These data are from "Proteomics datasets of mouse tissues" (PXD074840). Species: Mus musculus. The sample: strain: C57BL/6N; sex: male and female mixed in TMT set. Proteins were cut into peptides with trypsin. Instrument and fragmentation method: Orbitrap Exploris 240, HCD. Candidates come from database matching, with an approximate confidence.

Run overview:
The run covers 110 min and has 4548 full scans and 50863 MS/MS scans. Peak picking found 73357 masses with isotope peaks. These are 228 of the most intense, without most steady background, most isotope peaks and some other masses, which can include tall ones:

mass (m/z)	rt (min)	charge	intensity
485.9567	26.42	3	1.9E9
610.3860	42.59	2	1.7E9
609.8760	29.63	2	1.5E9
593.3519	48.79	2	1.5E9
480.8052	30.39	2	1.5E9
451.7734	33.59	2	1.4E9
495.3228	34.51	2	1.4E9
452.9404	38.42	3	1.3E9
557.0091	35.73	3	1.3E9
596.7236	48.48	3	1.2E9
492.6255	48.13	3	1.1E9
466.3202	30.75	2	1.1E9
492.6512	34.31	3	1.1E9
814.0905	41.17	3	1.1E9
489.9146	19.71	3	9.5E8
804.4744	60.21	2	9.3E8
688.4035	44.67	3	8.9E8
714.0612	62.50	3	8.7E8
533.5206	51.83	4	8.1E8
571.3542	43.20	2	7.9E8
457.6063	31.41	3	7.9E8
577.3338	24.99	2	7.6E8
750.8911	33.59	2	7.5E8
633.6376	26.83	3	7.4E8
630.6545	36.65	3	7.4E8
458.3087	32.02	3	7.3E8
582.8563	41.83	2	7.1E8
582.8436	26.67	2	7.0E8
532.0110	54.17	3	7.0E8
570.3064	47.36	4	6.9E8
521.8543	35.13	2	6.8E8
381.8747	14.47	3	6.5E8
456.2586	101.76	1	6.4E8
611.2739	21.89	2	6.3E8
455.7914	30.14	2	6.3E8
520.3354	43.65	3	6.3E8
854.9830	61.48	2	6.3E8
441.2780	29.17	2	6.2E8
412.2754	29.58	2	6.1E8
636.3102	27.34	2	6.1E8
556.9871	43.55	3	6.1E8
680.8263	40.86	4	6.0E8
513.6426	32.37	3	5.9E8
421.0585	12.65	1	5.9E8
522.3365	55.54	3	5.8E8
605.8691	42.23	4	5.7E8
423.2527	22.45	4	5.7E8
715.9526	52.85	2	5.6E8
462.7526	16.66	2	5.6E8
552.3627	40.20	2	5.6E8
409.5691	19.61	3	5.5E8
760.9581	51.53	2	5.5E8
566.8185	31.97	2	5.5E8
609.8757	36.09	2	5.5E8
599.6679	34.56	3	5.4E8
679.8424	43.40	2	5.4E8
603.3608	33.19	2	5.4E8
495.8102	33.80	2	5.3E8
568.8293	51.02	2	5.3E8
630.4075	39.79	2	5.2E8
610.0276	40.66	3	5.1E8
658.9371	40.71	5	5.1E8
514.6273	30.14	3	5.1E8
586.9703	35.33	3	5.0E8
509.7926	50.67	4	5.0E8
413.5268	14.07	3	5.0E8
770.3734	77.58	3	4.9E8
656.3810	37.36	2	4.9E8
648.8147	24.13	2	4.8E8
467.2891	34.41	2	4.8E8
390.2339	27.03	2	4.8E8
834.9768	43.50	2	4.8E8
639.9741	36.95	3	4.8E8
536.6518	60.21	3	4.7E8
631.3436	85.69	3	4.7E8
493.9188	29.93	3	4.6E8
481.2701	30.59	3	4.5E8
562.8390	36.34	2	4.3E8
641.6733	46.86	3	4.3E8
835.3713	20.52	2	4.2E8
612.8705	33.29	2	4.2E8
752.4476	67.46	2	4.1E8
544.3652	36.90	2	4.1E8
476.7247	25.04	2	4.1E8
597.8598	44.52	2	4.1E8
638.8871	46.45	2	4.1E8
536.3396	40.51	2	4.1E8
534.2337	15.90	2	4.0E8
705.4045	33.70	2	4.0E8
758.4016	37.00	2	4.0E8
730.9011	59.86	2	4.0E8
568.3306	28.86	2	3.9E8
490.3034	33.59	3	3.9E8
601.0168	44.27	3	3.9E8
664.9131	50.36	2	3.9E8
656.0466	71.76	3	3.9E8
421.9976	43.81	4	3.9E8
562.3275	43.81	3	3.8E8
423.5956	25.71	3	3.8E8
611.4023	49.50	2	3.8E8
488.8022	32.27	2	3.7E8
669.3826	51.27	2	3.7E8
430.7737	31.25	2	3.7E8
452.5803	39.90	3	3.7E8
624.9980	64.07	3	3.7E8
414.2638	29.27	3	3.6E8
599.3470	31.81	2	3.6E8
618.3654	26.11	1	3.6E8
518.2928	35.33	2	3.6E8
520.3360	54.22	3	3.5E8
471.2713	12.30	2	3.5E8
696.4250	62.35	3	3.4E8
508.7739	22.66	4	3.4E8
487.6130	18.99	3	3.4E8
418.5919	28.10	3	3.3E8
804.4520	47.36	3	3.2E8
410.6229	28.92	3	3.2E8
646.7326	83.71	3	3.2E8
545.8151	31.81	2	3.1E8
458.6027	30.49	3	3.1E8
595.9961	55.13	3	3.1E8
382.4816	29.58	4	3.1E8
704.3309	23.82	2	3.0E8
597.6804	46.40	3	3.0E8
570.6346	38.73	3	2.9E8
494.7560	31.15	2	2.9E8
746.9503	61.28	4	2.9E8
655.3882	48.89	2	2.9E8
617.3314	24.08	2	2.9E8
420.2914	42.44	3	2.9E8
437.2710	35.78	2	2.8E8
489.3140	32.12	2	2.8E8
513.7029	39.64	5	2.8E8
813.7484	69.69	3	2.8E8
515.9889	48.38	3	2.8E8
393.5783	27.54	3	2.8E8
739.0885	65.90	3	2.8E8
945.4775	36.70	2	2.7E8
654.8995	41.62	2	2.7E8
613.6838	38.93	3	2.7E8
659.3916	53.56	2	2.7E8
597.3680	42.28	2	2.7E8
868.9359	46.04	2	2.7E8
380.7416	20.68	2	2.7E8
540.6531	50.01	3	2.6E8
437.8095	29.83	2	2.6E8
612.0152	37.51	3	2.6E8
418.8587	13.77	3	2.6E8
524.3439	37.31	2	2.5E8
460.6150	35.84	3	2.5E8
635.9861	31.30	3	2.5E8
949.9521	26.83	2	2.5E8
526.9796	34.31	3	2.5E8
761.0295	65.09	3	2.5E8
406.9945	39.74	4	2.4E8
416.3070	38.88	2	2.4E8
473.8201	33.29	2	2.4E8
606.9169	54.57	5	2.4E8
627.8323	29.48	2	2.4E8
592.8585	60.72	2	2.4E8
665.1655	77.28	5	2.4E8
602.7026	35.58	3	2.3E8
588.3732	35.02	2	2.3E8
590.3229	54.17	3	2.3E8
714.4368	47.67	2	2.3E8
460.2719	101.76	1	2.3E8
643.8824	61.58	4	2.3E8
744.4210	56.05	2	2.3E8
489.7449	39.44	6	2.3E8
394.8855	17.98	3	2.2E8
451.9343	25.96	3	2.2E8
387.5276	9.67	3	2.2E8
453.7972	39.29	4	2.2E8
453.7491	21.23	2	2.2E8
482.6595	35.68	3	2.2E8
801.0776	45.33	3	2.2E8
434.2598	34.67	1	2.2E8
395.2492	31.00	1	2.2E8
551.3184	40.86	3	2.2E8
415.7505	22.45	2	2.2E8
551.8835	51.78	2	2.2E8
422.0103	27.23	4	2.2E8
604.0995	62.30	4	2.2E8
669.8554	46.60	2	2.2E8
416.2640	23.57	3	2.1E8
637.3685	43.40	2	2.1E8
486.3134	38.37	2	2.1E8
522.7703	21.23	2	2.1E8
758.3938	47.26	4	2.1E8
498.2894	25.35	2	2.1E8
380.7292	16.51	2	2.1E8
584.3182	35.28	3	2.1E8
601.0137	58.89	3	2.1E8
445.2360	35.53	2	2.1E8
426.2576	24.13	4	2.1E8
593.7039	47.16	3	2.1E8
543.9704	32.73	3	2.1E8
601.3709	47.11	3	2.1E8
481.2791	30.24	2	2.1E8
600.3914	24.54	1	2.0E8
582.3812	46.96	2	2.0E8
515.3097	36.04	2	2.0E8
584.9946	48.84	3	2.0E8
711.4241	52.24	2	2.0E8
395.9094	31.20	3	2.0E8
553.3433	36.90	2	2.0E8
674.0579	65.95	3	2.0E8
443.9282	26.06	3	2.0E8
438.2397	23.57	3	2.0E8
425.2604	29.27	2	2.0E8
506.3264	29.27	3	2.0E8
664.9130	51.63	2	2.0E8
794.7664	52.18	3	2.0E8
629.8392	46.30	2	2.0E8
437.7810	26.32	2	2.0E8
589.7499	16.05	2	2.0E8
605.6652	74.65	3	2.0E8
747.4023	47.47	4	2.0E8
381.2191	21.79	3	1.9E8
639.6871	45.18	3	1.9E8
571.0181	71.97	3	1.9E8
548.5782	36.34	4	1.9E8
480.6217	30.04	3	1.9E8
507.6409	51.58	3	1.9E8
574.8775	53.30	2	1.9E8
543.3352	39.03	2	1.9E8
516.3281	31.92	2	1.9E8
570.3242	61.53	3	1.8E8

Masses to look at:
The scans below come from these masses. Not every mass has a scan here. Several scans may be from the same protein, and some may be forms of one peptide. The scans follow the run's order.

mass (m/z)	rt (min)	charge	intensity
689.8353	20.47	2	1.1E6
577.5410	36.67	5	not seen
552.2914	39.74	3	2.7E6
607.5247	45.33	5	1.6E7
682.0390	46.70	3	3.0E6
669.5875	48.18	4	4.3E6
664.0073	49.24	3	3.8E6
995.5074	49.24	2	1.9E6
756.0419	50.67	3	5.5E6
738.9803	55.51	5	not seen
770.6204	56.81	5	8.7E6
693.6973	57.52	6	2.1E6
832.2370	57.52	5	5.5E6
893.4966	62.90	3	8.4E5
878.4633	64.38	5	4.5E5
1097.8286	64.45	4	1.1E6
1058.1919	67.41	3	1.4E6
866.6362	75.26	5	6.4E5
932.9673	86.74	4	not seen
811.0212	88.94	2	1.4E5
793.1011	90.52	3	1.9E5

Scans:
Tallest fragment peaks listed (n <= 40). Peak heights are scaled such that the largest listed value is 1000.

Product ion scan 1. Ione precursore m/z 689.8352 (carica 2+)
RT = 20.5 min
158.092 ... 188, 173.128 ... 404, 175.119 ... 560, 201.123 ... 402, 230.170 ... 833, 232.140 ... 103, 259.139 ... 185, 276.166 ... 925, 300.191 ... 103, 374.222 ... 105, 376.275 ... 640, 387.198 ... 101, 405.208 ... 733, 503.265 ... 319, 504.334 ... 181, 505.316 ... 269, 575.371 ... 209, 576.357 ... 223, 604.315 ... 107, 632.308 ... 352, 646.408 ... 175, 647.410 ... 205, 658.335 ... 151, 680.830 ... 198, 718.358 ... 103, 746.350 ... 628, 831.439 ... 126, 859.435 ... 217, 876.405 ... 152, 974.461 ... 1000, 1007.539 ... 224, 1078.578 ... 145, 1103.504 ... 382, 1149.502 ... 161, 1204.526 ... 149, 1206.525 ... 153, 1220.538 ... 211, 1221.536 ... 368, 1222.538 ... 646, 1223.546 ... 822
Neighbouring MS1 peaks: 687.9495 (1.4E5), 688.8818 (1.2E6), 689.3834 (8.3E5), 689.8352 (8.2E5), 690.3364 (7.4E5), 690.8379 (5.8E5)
Possible sequences:
  [TMT6plex]-GSEENLDETR (almost certain)
Protein: Alpha-adducin (Add1, Q9QYC0)
Marked peaks: 158.092 = y1-NH3+ | 175.119 = y1+ | 230.170 = cleaved tag | 259.139 = y2-NH3+ | 276.166 = y2+ | 374.222 = b2+ | 387.198 = y3-H2O+ | 405.208 = y3+ | 503.265 = b3+ | 604.315 = a4+ | 632.308 = b4+ | 680.830 = p-H2O++ | 718.358 = a5+ | 746.350 = b5+ | 831.439 = a6+ | 859.435 = b6+ | 876.405 = y7+ | 974.461 = b7+ | 1103.504 = b8+

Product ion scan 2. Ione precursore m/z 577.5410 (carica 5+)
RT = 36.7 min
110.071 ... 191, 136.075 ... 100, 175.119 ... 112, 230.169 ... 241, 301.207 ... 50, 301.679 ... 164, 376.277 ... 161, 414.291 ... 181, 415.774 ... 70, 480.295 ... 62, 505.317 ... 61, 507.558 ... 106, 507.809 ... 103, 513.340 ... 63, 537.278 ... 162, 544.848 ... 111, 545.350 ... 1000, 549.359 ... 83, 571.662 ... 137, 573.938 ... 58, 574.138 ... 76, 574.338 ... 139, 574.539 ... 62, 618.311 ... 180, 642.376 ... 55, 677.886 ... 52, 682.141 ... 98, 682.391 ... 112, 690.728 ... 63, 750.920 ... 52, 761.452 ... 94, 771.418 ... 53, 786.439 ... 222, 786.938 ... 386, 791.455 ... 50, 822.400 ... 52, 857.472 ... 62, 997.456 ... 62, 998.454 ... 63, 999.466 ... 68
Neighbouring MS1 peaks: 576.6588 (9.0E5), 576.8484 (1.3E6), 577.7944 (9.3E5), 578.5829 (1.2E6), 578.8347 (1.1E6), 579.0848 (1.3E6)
Possible sequences:
  [TMT6plex]-RTDSLSSLRPIK[TMT6plex]VDSQEHK[TMT6plex] (highly likely)
Protein: Beta-crystallin B2 (Crybb2, P62696)
Marked peaks: 110.071 = immonium H | 301.679 = b3++ | 376.277 = y1+ | 513.340 = y2+ | 573.938 = p-H2O^5 | 574.138 = p-NH3^5 | 574.338 = p-NH3^5 13C | 574.539 = p-NH3^5 13C2 | 642.376 = y3+ | 761.452 = y16+++ | 857.472 = y5+

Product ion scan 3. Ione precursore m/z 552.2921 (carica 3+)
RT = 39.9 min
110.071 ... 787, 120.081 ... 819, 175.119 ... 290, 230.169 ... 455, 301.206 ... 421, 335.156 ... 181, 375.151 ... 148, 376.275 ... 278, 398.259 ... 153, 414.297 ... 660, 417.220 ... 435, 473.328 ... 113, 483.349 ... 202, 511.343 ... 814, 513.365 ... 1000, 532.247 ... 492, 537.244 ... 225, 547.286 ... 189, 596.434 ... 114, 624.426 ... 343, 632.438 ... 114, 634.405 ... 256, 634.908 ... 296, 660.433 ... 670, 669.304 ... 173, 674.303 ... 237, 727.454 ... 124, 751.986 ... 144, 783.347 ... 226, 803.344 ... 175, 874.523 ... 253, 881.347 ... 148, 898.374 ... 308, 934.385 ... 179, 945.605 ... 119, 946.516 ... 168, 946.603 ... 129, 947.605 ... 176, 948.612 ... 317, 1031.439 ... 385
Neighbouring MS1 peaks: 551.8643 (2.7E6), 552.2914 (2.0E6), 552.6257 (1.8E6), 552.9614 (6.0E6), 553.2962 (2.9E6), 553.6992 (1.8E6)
Possible sequences:
  [TMT6plex]-APLIPMEHC[Carbamidomethyl]TTR (almost certain)
Protein: SPARC (Sparc, P07214)
Marked peaks: 110.071 = immonium H | 175.119 = y1+ | 230.169 = cleaved tag | 301.206 = b1+ | 398.259 = b2+ | 483.349 = a3+ | 511.343 = b3+ | 537.244 = y4+ | 596.434 = a4+ | 624.426 = b4+ | 674.303 = y5+ | 803.344 = y6+ | 934.385 = y7+ | 1031.439 = y8+

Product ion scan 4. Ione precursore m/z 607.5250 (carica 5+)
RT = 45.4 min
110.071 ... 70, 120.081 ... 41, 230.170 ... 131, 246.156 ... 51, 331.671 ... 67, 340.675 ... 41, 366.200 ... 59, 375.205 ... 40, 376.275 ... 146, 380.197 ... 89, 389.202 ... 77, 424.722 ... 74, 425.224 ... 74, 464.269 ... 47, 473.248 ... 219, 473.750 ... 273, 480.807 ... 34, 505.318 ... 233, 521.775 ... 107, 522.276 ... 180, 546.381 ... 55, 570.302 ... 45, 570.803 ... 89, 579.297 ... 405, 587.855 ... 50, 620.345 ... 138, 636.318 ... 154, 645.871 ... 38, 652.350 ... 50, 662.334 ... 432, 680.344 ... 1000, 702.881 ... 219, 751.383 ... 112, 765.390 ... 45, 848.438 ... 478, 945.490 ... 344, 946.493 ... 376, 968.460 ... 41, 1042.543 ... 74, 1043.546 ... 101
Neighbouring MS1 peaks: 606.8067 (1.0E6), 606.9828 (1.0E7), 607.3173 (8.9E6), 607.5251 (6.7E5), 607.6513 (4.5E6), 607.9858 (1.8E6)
Possible sequences:
  [TMT6plex]-K[TMT6plex]MEIVDDDVPSFHAHGYQEK[TMT6plex] with an M+1 precursor (about even)
Protein: Beta-crystallin B2 (Crybb2, P62696), if the peptide is right
Marked peaks: 110.071 = immonium H | 120.081 = immonium F | 230.170 = cleaved tag | 376.275 = y1+ | 480.807 = b4++ | 505.318 = y2+ | 522.276 = y7-H2O++ | 587.855 = b6++ | 702.881 = b8++ | 765.390 = y11++ | 1043.546 = y7-H2O+

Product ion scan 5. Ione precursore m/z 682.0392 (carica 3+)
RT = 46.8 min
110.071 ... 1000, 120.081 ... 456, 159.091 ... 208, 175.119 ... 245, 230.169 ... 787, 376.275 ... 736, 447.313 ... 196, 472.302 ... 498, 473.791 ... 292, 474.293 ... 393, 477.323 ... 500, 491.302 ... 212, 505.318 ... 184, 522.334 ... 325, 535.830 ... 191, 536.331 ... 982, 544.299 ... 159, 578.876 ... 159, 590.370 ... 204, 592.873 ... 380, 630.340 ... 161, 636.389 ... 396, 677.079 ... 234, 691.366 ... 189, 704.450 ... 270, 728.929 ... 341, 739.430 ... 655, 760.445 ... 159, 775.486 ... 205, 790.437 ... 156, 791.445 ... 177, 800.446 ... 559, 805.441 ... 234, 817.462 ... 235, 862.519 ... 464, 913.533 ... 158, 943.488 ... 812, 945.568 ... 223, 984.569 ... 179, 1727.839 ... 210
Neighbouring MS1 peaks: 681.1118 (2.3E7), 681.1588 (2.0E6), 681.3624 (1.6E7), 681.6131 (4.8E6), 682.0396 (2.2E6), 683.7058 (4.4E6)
Possible sequences:
  [TMT6plex]-GEQFVFEK[TMT6plex]GEYPR (highly likely)
Protein: Beta-crystallin B2 (Crybb2, P62696)
Marked peaks: 120.081 = immonium F | 175.119 = y1+ | 544.299 = b3+ | 691.366 = b4+ | 790.437 = b5+ | 805.441 = b10++

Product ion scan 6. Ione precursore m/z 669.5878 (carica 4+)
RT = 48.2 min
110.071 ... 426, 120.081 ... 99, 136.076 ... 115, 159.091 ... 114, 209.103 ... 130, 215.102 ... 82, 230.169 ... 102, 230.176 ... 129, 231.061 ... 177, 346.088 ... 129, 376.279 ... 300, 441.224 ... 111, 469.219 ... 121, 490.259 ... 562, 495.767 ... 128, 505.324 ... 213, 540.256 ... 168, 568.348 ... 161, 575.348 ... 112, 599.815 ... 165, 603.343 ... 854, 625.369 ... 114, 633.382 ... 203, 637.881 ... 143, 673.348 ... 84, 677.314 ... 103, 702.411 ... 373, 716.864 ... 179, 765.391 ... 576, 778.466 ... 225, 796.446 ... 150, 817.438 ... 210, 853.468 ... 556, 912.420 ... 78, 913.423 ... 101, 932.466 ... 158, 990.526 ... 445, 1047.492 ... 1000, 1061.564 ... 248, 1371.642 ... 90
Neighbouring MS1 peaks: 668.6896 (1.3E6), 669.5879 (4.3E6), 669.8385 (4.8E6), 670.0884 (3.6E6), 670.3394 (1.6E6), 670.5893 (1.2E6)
Possible sequences:
  [TMT6plex]-MEIVDDDVPSFHAHGYQEK[TMT6plex] (almost certain)
Protein: Beta-crystallin B2 (Crybb2, P62696)
Marked peaks: 110.071 = immonium H | 120.081 = immonium F | 136.076 = immonium Y | 209.103 = internal HA | 215.102 = internal VD | 230.169 = cleaved tag | 231.061 = internal DD | 346.088 = internal DDD | 376.279 = y1+ | 469.219 = internal PSFH | 490.259 = b2+ | 495.767 = y6++ | 505.324 = y2+ | 540.256 = internal PSFHA | 575.348 = a3+ | 599.815 = y8++ | 603.343 = b3+ | 633.382 = y3+ | 673.348 = y9++ | 702.411 = b4+ | 716.864 = y10++ | 765.391 = y11++ | 796.446 = y4+ | 817.438 = b5+ | 853.468 = y5+ | 932.466 = b6+ | 990.526 = y6+ | 1047.492 = b7+ | 1061.564 = y7+

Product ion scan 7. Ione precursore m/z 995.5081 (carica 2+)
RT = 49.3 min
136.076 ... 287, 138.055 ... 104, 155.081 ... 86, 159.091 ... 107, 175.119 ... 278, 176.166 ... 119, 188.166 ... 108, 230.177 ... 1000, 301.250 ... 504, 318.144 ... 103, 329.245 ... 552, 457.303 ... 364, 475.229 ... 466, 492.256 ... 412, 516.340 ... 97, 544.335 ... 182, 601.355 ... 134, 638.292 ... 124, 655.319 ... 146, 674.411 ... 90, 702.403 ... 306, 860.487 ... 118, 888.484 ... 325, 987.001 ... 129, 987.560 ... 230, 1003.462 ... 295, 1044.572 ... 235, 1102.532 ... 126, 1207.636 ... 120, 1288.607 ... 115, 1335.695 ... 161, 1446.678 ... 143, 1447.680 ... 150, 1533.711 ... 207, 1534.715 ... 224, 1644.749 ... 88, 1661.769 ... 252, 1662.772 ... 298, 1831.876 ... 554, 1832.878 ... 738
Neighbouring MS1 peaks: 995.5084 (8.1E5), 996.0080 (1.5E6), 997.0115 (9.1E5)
Possible sequences:
  [TMT6plex]-VQSGTWVGYQYPGYR (almost certain)
Protein: Beta-crystallin B2 (Crybb2, P62696)
Marked peaks: 136.076 = immonium Y | 155.081 = internal PG | 159.091 = immonium W | 175.119 = y1+ | 318.144 = internal YPG | 329.245 = b1+ | 457.303 = b2+ | 475.229 = y4-NH3+ | 492.256 = y4+ | 516.340 = a3+ | 544.335 = b3+ | 601.355 = b4+ | 638.292 = y5-NH3+ | 655.319 = y5+ | 674.411 = a5+ | 702.403 = b5+ | 860.487 = a6+ | 888.484 = b6+ | 987.001 = p-NH3++ | 987.560 = b7+ | 1003.462 = y8+ | 1044.572 = b8+ | 1102.532 = y9+ | 1207.636 = b9+ | 1288.607 = y10+ | 1335.695 = b10+ | 1446.678 = y12+ | 1447.680 = y12+ 13C | 1533.711 = y13+ | 1534.715 = y13+ 13C | 1644.749 = y14-NH3+ | 1661.769 = y14+ | 1662.772 = y14+ 13C

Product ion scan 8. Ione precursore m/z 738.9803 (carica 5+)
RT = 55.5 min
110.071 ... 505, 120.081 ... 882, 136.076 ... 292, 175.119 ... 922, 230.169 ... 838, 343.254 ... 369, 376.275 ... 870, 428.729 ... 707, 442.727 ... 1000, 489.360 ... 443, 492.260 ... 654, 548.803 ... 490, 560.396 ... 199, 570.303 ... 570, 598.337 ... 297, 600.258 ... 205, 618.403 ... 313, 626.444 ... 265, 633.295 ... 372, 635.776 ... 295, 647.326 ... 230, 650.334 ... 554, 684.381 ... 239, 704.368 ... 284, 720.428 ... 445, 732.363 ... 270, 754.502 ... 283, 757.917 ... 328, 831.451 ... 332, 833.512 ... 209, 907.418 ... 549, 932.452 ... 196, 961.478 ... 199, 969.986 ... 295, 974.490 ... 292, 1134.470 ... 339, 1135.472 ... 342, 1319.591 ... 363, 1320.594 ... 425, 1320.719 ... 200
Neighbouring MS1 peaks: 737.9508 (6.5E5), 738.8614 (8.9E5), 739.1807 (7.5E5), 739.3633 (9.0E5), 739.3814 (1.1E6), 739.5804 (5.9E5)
Possible sequences:
  [TMT6plex]-EYQPHVIVSTTGPNPFNTLTDRELEEYRR (highly likely)
Protein: Alpha-adducin (Add1, Q9QYC0)
Marked peaks: 110.071 = immonium H | 120.081 = immonium F | 136.076 = immonium Y | 175.119 = y1+ | 230.169 = cleaved tag | 442.727 = b5++ | 492.260 = b6++ | 548.803 = b7++ | 598.337 = b8++ | 650.334 = b3+ | 961.478 = y15-NH3++ | 969.986 = y15++

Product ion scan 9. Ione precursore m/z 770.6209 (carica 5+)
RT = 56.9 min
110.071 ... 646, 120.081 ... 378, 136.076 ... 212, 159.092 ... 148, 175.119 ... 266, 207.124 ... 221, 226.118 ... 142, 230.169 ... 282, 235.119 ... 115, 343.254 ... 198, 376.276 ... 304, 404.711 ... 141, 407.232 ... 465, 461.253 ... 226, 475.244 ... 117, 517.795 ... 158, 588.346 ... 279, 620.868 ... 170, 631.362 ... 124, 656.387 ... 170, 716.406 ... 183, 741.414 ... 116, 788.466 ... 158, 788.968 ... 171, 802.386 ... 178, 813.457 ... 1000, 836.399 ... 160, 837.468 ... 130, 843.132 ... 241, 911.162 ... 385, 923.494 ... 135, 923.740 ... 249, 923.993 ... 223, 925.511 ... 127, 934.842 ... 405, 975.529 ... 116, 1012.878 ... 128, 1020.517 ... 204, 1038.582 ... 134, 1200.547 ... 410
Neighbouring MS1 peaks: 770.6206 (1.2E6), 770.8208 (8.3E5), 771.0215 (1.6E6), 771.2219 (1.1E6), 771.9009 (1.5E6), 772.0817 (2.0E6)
Possible sequences:
  [TMT6plex]-GLQYLLEK[TMT6plex]GDYK[TMT6plex]DNSDFGAPHPQVQSVR (highly likely)
Protein: Beta-crystallin B2 (Crybb2, P62696)
Marked peaks: 110.071 = immonium H | 120.081 = immonium F | 136.076 = immonium Y | 175.119 = y1+ | 207.124 = internal PH-CO | 226.118 = internal PQ | 230.169 = cleaved tag | 235.119 = internal PH | 407.232 = y7++ | 588.346 = y5+ | 716.406 = y6+ | 788.466 = b10++ | 788.968 = b10++ 13C | 813.457 = y7+ | 843.132 = b16+++ | 911.162 = b18+++ | 934.842 = b19+++ | 1012.878 = b21+++

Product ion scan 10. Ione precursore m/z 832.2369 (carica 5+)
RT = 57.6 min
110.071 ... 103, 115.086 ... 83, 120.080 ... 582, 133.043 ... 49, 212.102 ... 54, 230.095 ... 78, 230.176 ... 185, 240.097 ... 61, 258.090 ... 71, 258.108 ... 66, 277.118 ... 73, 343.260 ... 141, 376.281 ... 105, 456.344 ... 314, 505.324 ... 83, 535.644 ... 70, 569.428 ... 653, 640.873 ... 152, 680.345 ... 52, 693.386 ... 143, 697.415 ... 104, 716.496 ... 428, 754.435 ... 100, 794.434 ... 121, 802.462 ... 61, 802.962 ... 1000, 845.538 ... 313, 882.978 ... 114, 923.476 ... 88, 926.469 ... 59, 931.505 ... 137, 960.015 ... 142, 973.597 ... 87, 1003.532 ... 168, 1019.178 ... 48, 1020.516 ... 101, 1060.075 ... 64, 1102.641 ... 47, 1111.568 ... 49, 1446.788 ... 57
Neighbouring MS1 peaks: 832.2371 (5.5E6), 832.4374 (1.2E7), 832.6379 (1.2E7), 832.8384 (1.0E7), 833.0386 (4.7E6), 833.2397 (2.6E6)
Possible sequences:
  [TMT6plex]-IIIFEQENFQGHSHELSGPC[Carbamidomethyl]PNLK[TMT6plex]ETGMEK[TMT6plex] (almost certain)
Protein: Beta-crystallin B2 (Crybb2, P62696)
Marked peaks: 110.071 = immonium H | 120.080 = immonium F | 133.043 = immonium C(cam) | 212.102 = internal PN | 230.095 = internal PC[Carbamidomethyl]-CO | 240.097 = internal EQ-H2O | 258.090 = internal PC[Carbamidomethyl] | 258.108 = internal EQ | 277.118 = internal FE | 343.260 = b1+ | 376.281 = y1+ | 456.344 = b2+ | 505.324 = y2+ | 535.644 = y10+++ | 569.428 = b3+ | 640.873 = y7++ | 680.345 = b15+++ | 693.386 = y4+ | 697.415 = y8++ | 716.496 = b4+ | 754.435 = y9++ | 794.434 = y5+ | 802.962 = y10++ | 845.538 = b5+ | 882.978 = y11++ | 923.476 = y6+ | 931.505 = y12++ | 960.015 = y13++ | 973.597 = b6+ | 1003.532 = y14++ | 1019.178 = y23+++ | 1060.075 = y15++ | 1102.641 = b7+ | 1111.568 = b17-NH3++

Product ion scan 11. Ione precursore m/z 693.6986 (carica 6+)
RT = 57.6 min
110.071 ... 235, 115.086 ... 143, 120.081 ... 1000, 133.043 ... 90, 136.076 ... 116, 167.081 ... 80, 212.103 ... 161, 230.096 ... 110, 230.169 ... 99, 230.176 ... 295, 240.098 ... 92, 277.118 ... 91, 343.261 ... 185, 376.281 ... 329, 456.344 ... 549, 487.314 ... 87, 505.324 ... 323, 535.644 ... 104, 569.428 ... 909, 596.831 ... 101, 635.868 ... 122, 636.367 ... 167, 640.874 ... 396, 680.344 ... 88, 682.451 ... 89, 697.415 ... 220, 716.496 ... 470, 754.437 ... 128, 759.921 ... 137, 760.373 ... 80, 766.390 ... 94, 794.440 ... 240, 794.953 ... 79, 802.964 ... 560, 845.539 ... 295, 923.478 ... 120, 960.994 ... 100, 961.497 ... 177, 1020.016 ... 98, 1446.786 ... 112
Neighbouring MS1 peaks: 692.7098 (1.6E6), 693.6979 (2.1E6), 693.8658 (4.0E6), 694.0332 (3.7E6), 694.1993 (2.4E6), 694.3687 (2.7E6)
Same neutral mass as scan 10, at another charge and at about the same time. Shared peaks include that scan's y2+, y5+, y6+, y7++, y8++, y9++, y10++ and y10+++.
Possible sequences:
  [TMT6plex]-IIIFEQENFQGHSHELSGPC[Carbamidomethyl]PNLK[TMT6plex]ETGMEK[TMT6plex] (almost certain)
Protein: Beta-crystallin B2 (Crybb2, P62696)
Marked peaks: 110.071 = immonium H | 120.081 = immonium F | 133.043 = immonium C(cam) | 212.103 = internal PN | 277.118 = internal FE | 343.261 = b1+ | 376.281 = y1+ | 456.344 = b2+ | 487.314 = y2-H2O+ | 505.324 = y2+ | 535.644 = y10+++ | 569.428 = b3+ | 636.367 = y3+ | 640.874 = y7++ | 680.344 = b15+++ | 682.451 = internal PNLK[TMT6plex] | 697.415 = y8++ | 716.496 = b4+ | 754.437 = y9++ | 794.440 = y5+ | 802.964 = y10++ | 845.539 = b5+ | 923.478 = y6+ | 1020.016 = b15++

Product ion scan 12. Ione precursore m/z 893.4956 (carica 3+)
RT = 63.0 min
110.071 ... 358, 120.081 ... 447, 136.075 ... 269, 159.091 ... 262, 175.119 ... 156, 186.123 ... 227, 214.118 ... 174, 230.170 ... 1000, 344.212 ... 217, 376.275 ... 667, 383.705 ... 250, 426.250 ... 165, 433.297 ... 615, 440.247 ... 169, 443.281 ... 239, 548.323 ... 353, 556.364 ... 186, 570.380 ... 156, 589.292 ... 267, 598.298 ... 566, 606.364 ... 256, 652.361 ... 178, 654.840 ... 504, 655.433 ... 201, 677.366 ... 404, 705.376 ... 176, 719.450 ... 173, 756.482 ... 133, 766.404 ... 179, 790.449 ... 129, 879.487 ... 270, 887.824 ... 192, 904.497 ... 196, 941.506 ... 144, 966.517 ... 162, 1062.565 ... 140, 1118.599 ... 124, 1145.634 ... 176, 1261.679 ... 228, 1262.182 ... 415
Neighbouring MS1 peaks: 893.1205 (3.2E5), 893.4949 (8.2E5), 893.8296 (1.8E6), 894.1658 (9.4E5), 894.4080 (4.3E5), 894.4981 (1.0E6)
Possible sequences:
  [TMT6plex]-NVLVTLYERDEGNNLLTEK[TMT6plex] (highly likely)
Protein: SPARC (Sparc, P07214)
Marked peaks: 136.075 = immonium Y | 230.170 = cleaved tag | 344.212 = b1+ | 376.275 = y1+ | 426.250 = b2-NH3+ | 443.281 = b2+ | 556.364 = b3+ | 606.364 = y3+ | 655.433 = b4+ | 719.450 = y4+ | 756.482 = b5+ | 887.824 = p-NH3+++ | 1118.599 = y17++

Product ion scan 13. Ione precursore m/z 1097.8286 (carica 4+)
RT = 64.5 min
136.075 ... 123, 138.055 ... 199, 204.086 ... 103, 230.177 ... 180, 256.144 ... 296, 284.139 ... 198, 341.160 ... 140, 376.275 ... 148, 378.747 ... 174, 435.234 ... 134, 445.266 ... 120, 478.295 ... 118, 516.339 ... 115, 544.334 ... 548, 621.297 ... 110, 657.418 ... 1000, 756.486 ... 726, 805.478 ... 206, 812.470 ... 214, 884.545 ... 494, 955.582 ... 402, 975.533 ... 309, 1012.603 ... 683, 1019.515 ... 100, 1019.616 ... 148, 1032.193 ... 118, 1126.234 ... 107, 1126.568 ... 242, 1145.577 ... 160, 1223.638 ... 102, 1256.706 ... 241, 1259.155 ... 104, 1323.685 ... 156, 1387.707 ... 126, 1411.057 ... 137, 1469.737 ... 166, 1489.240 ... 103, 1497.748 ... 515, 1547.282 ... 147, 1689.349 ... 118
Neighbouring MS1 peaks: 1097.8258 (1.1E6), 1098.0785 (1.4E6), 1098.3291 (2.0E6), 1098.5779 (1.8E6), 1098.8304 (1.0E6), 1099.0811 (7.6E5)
Possible sequences:
  [TMT6plex]-AGSVLVQAGPWVGYEQANC[Carbamidomethyl]K[TMT6plex]GEQFVFEK[TMT6plex]GEYPR (highly likely)
Protein: Beta-crystallin B2 (Crybb2, P62696)
Marked peaks: 136.075 = immonium Y | 256.144 = internal PW-CO | 284.139 = internal PW | 341.160 = internal GPW | 435.234 = y3+ | 445.266 = b3+ | 516.339 = a4+ | 544.334 = b4+ | 621.297 = y5+ | 657.418 = b5+ | 756.486 = b6+ | 884.545 = b7+ | 955.582 = b8+ | 1012.603 = b9+ | 1126.234 = y24+++ | 1126.568 = y24+++ 13C | 1223.638 = y16++ | 1259.155 = y17++ | 1387.707 = y19++ | 1489.240 = y21-NH3++ | 1497.748 = y21++ | 1547.282 = y22++

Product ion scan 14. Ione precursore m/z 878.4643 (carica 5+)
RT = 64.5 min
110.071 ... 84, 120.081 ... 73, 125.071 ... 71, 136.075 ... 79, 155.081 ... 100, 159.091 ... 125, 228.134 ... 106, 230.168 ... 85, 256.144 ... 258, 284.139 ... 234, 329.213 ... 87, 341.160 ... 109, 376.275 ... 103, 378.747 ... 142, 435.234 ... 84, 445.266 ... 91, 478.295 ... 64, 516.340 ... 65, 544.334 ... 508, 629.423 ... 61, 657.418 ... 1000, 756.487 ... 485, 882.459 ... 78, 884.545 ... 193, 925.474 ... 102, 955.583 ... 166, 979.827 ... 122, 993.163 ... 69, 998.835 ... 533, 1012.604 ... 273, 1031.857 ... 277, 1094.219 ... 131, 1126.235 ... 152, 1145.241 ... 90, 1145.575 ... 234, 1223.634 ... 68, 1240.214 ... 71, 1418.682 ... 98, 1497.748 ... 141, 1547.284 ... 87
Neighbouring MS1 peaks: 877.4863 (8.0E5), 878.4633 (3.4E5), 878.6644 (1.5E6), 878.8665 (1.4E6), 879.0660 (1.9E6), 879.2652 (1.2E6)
The same neutral mass as scan 13, in a different charge state and at about the same time. The peaks in common include that scan's b7+, b8+, b9+, y3+, y16++, y21++, y22++ and y24+++.
Possible sequences:
  [TMT6plex]-AGSVLVQAGPWVGYEQANC[Carbamidomethyl]K[TMT6plex]GEQFVFEK[TMT6plex]GEYPR (highly likely)
Protein: Beta-crystallin B2 (Crybb2, P62696)
Marked peaks: 120.081 = immonium F | 136.075 = immonium Y | 155.081 = internal GP | 159.091 = immonium W | 228.134 = internal VQ | 256.144 = internal PW-CO | 284.139 = internal PW | 341.160 = internal GPW | 435.234 = y3+ | 445.266 = b3+ | 516.340 = a4+ | 544.334 = b4+ | 629.423 = a5+ | 657.418 = b5+ | 756.487 = b6+ | 882.459 = y18+++ | 884.545 = b7+ | 925.474 = y19+++ | 955.583 = b8+ | 979.827 = y20+++ | 998.835 = y21+++ | 1012.604 = b9+ | 1031.857 = y22+++ | 1126.235 = y24+++ | 1145.241 = y25+++ | 1145.575 = y25+++ 13C | 1223.634 = y16++ | 1497.748 = y21++ | 1547.284 = y22++

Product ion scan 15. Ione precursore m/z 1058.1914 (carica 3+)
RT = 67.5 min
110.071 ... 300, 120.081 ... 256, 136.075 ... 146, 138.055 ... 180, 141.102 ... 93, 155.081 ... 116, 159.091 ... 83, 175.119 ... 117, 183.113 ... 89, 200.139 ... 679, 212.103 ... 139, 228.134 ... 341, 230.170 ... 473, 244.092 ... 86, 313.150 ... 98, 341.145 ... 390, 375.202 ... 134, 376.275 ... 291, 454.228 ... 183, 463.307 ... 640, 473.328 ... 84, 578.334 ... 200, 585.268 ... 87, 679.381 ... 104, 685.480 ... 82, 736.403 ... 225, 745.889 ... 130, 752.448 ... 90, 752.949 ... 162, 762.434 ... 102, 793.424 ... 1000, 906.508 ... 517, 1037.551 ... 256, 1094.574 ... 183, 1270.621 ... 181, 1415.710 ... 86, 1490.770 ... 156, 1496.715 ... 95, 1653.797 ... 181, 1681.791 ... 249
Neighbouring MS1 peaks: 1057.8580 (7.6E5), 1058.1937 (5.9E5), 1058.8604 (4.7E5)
Possible sequences:
  SPGTPAGEGSGSPPK[TMT6plex]WQIGEQEFEALMR (about even)
  [TMT6plex]-K[TMT6plex]ELITC[Carbamidomethyl]PTPGC[Carbamidomethyl]DGSGHVTGNYASHR (less likely)
Different peptides fit this precursor.
Protein: Alpha-adducin (Add1, Q9QYC0), if the peptide is right
Marked peaks (top candidate): 120.081 = immonium F | 159.091 = immonium W | 175.119 = y1+ | 230.170 = cleaved tag | 1037.551 = y15-NH3++ | 1094.574 = y16++ | 1415.710 = y24++

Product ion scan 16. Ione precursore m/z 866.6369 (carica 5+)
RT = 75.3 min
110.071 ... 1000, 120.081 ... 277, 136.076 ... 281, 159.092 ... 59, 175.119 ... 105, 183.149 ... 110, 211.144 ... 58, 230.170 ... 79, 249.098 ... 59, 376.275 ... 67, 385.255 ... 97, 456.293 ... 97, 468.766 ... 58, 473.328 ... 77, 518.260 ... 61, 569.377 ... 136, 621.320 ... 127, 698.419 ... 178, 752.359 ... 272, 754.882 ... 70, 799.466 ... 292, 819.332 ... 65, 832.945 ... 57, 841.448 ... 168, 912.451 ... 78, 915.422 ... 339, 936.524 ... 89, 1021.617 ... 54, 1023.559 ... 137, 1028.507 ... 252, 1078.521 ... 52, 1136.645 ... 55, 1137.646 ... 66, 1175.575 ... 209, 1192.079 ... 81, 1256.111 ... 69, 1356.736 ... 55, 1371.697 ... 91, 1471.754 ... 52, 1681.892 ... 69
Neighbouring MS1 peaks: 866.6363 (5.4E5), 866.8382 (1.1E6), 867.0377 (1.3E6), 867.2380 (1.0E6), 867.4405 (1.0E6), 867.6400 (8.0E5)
Possible sequences:
  [TMT6plex]-NYNMYIFPVHWQFGQLDQHPIDGYLSHTELAPLR (almost certain)
Protein: SPARC (Sparc, P07214)
Marked peaks: 110.071 = immonium H | 120.081 = immonium F | 136.076 = immonium Y | 159.092 = immonium W | 175.119 = y1+ | 183.149 = internal PI-CO | 211.144 = internal PI | 230.170 = cleaved tag | 385.255 = y3+ | 456.293 = y4+ | 468.766 = y8++ | 569.377 = y5+ | 621.320 = b3+ | 698.419 = y6+ | 752.359 = b4+ | 754.882 = b10++ | 799.466 = y7+ | 841.448 = y15++ | 915.422 = b5+ | 936.524 = y8+ | 1023.559 = y9+ | 1028.507 = b6+ | 1136.645 = y10+ | 1137.646 = y10+ 13C | 1175.575 = b7+ | 1192.079 = b17++ | 1256.111 = b18++ | 1356.736 = y12+ | 1371.697 = b9+ | 1471.754 = y13+ | 1681.892 = y15+

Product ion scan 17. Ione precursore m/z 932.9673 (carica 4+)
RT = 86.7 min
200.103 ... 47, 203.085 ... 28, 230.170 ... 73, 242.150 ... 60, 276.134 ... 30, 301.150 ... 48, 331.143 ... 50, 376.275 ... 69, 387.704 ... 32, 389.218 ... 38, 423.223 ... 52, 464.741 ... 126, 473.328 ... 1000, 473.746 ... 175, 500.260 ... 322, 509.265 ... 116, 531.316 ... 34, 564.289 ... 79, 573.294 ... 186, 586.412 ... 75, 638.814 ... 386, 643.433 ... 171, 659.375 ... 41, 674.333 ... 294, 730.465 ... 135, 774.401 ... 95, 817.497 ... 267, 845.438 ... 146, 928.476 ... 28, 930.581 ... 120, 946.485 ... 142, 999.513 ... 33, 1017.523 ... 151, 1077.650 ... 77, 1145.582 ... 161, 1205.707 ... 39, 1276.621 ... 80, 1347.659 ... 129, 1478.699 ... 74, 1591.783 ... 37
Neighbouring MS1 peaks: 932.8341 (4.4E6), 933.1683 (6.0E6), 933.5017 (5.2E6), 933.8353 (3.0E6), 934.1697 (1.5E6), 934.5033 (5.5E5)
Possible sequences:
  [TMT6plex]-FFETC[Carbamidomethyl]DLDNDK[TMT6plex]YIALEEWAGC[Carbamidomethyl]FGIK[TMT6plex] (about even)
Protein: SPARC (Sparc, P07214), if the peptide is right
Marked peaks: 230.170 = cleaved tag | 376.275 = y1+ | 928.476 = p-H2O++++ | 1591.783 = y12-H2O+
Probable second peptide in the scan: [TMT6plex]-VAMQDATAQMAMLQFISSGLPK[TMT6plex], 3+, precursor 932.83. Ions: 473.328 = y2+ | 531.316 = b3+ | 586.412 = y3+ | 643.433 = y4+ | 659.375 = b4+ | 730.465 = y5+ | 774.401 = b5+ | 817.497 = y6+ | 845.438 = b6+ | 930.581 = y7+ | 946.485 = b7+ | 1017.523 = b8+ | 1077.650 = y8+ | 1145.582 = b9+ | 1205.707 = y9+ | 1276.621 = b10+ | 1347.659 = b11+ | 1478.699 = b12+

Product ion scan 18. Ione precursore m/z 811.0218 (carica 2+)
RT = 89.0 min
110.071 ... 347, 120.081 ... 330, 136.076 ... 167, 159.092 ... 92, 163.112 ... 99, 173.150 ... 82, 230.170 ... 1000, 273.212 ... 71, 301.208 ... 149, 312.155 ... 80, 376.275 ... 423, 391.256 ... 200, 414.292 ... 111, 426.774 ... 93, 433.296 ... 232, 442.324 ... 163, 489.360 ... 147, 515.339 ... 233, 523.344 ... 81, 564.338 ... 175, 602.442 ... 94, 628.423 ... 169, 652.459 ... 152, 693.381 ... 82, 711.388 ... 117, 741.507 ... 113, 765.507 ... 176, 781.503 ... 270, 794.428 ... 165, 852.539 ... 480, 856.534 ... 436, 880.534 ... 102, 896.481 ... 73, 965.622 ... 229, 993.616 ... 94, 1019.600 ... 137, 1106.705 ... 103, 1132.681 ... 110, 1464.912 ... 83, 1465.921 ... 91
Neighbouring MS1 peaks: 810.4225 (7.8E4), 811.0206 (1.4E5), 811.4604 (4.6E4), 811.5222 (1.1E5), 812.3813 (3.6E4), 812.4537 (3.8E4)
Possible sequences:
  [TMT6plex]-ALTLLDYLIK[TMT6plex] (about even)
  [TMT6plex]-ALTLLDYLLK[TMT6plex] (about even)
These differ only by I and L, which have the same mass.
Protein: Epsin-2 (Epn2, Q8CHU3) (or a close relative)
Marked peaks (top candidate): 136.076 = immonium Y | 230.170 = cleaved tag | 273.212 = a1+ | 301.208 = b1+ | 376.275 = y1+ | 414.292 = b2+ | 489.360 = y2+ | 515.339 = b3+ | 602.442 = y3+ | 628.423 = b4+ | 741.507 = b5+ | 765.507 = y4+ | 856.534 = b6+ | 880.534 = y5+ | 993.616 = y6+ | 1019.600 = b7+ | 1106.705 = y7+ | 1132.681 = b8+
Probable second peptide in the scan: [TMT6plex]-VLPLEALVTDAGEVTEMGK[TMT6plex], 3+, precursor 810.79. Ions: 433.296 = y2+ | 442.324 = b2+ | 564.338 = y3+ | 652.459 = b4+ | 693.381 = y4+ | 781.503 = b5+ | 794.428 = y5+ | 852.539 = b6+ | 965.622 = b7+

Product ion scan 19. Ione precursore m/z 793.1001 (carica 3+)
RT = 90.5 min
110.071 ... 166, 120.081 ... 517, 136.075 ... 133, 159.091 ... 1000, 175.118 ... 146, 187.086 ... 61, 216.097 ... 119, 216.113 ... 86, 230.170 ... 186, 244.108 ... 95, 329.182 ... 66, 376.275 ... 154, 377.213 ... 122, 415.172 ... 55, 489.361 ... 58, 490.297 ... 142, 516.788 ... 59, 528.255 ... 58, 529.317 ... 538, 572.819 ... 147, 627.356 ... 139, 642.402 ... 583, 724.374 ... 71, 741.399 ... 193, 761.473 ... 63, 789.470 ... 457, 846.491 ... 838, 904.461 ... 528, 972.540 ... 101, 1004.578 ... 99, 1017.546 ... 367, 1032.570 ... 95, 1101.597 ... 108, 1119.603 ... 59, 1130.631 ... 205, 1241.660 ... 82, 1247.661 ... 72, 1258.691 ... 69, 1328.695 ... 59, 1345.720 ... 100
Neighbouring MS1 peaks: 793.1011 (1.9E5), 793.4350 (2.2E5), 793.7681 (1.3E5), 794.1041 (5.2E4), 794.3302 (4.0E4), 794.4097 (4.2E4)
Possible sequences:
  [TMT6plex]-LADLFGWSQLIYNHITTR (almost certain)
Protein: Alpha-adducin (Add1, Q9QYC0)
Marked peaks: 110.071 = immonium H | 120.081 = immonium F | 136.075 = immonium Y | 159.091 = immonium W | 175.118 = y1+ | 216.097 = internal SQ | 216.113 = internal GW-CO | 230.170 = cleaved tag | 244.108 = internal GW | 329.182 = internal SQL | 377.213 = y3+ | 415.172 = internal YNH | 490.297 = y4+ | 528.255 = internal IYNH | 529.317 = b3+ | 627.356 = y5+ | 642.402 = b4+ | 724.374 = y6-NH3+ | 741.399 = y6+ | 761.473 = a5+ | 789.470 = b5+ | 846.491 = b6+ | 904.461 = y7+ | 1004.578 = a7+ | 1017.546 = y8+ | 1032.570 = b7+ | 1101.597 = b8-H2O+ | 1119.603 = b8+ | 1130.631 = y9+ | 1241.660 = y10-NH3+ | 1247.661 = b9+ | 1258.691 = y10+ | 1328.695 = y11-NH3+ | 1345.720 = y11+

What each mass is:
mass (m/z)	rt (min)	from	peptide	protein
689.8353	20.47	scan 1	[TMT6plex]-GSEENLDETR	Add1
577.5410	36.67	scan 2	[TMT6plex]-RTDSLSSLRPIK[TMT6plex]VDSQEHK[TMT6plex]	Crybb2
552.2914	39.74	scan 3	[TMT6plex]-APLIPMEHC[Carbamidomethyl]TTR	Sparc
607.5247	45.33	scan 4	[TMT6plex]-K[TMT6plex]MEIVDDDVPSFHAHGYQEK[TMT6plex] with an M+1 precursor (only a guess)	Crybb2, if the peptide is right
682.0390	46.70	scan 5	[TMT6plex]-GEQFVFEK[TMT6plex]GEYPR	Crybb2
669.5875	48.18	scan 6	[TMT6plex]-MEIVDDDVPSFHAHGYQEK[TMT6plex]	Crybb2
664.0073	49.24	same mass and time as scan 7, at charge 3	[TMT6plex]-VQSGTWVGYQYPGYR	Crybb2
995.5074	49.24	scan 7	[TMT6plex]-VQSGTWVGYQYPGYR	Crybb2
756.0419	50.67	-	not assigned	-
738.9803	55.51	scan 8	[TMT6plex]-EYQPHVIVSTTGPNPFNTLTDRELEEYRR	Add1
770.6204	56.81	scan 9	[TMT6plex]-GLQYLLEK[TMT6plex]GDYK[TMT6plex]DNSDFGAPHPQVQSVR	Crybb2
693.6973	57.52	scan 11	[TMT6plex]-IIIFEQENFQGHSHELSGPC[Carbamidomethyl]PNLK[TMT6plex]ETGMEK[TMT6plex]	Crybb2
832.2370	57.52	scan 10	[TMT6plex]-IIIFEQENFQGHSHELSGPC[Carbamidomethyl]PNLK[TMT6plex]ETGMEK[TMT6plex]	Crybb2
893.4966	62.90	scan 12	[TMT6plex]-NVLVTLYERDEGNNLLTEK[TMT6plex]	Sparc
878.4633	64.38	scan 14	[TMT6plex]-AGSVLVQAGPWVGYEQANC[Carbamidomethyl]K[TMT6plex]GEQFVFEK[TMT6plex]GEYPR	Crybb2
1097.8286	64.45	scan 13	[TMT6plex]-AGSVLVQAGPWVGYEQANC[Carbamidomethyl]K[TMT6plex]GEQFVFEK[TMT6plex]GEYPR	Crybb2
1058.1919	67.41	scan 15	SPGTPAGEGSGSPPK[TMT6plex]WQIGEQEFEALMR (uncertain)	Add1, if the peptide is right
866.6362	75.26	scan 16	[TMT6plex]-NYNMYIFPVHWQFGQLDQHPIDGYLSHTELAPLR	Sparc
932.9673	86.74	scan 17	[TMT6plex]-FFETC[Carbamidomethyl]DLDNDK[TMT6plex]YIALEEWAGC[Carbamidomethyl]FGIK[TMT6plex] (uncertain)	Sparc, if the peptide is right
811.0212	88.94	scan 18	[TMT6plex]-ALTLLDYLIK[TMT6plex] (I or L uncertain)	Epn2 (or a close relative)
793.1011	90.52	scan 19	[TMT6plex]-LADLFGWSQLIYNHITTR	Add1

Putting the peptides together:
- Scans 1, 8 and 19: 3 peptides of Alpha-adducin (Add1, Q9QYC0). These scans cover residues 155-172, 549-577 and 585-594 of its 735 residues. Scan 15 may belong here too.
- Scans 2, 5, 6, 7, 9, 10, 11, 13 and 14: 7 peptides of Beta-crystallin B2 (Crybb2, P62696). These scans cover residues 19-81, 90-108, 122-140 and 146-188 of its 205 residues. Scan 4 may belong here too.
- Scans 3, 12 and 16: 3 peptides of SPARC (Sparc, P07214). These scans cover residues 172-190 and 222-267 of its 302 residues. Scan 17 may belong here too.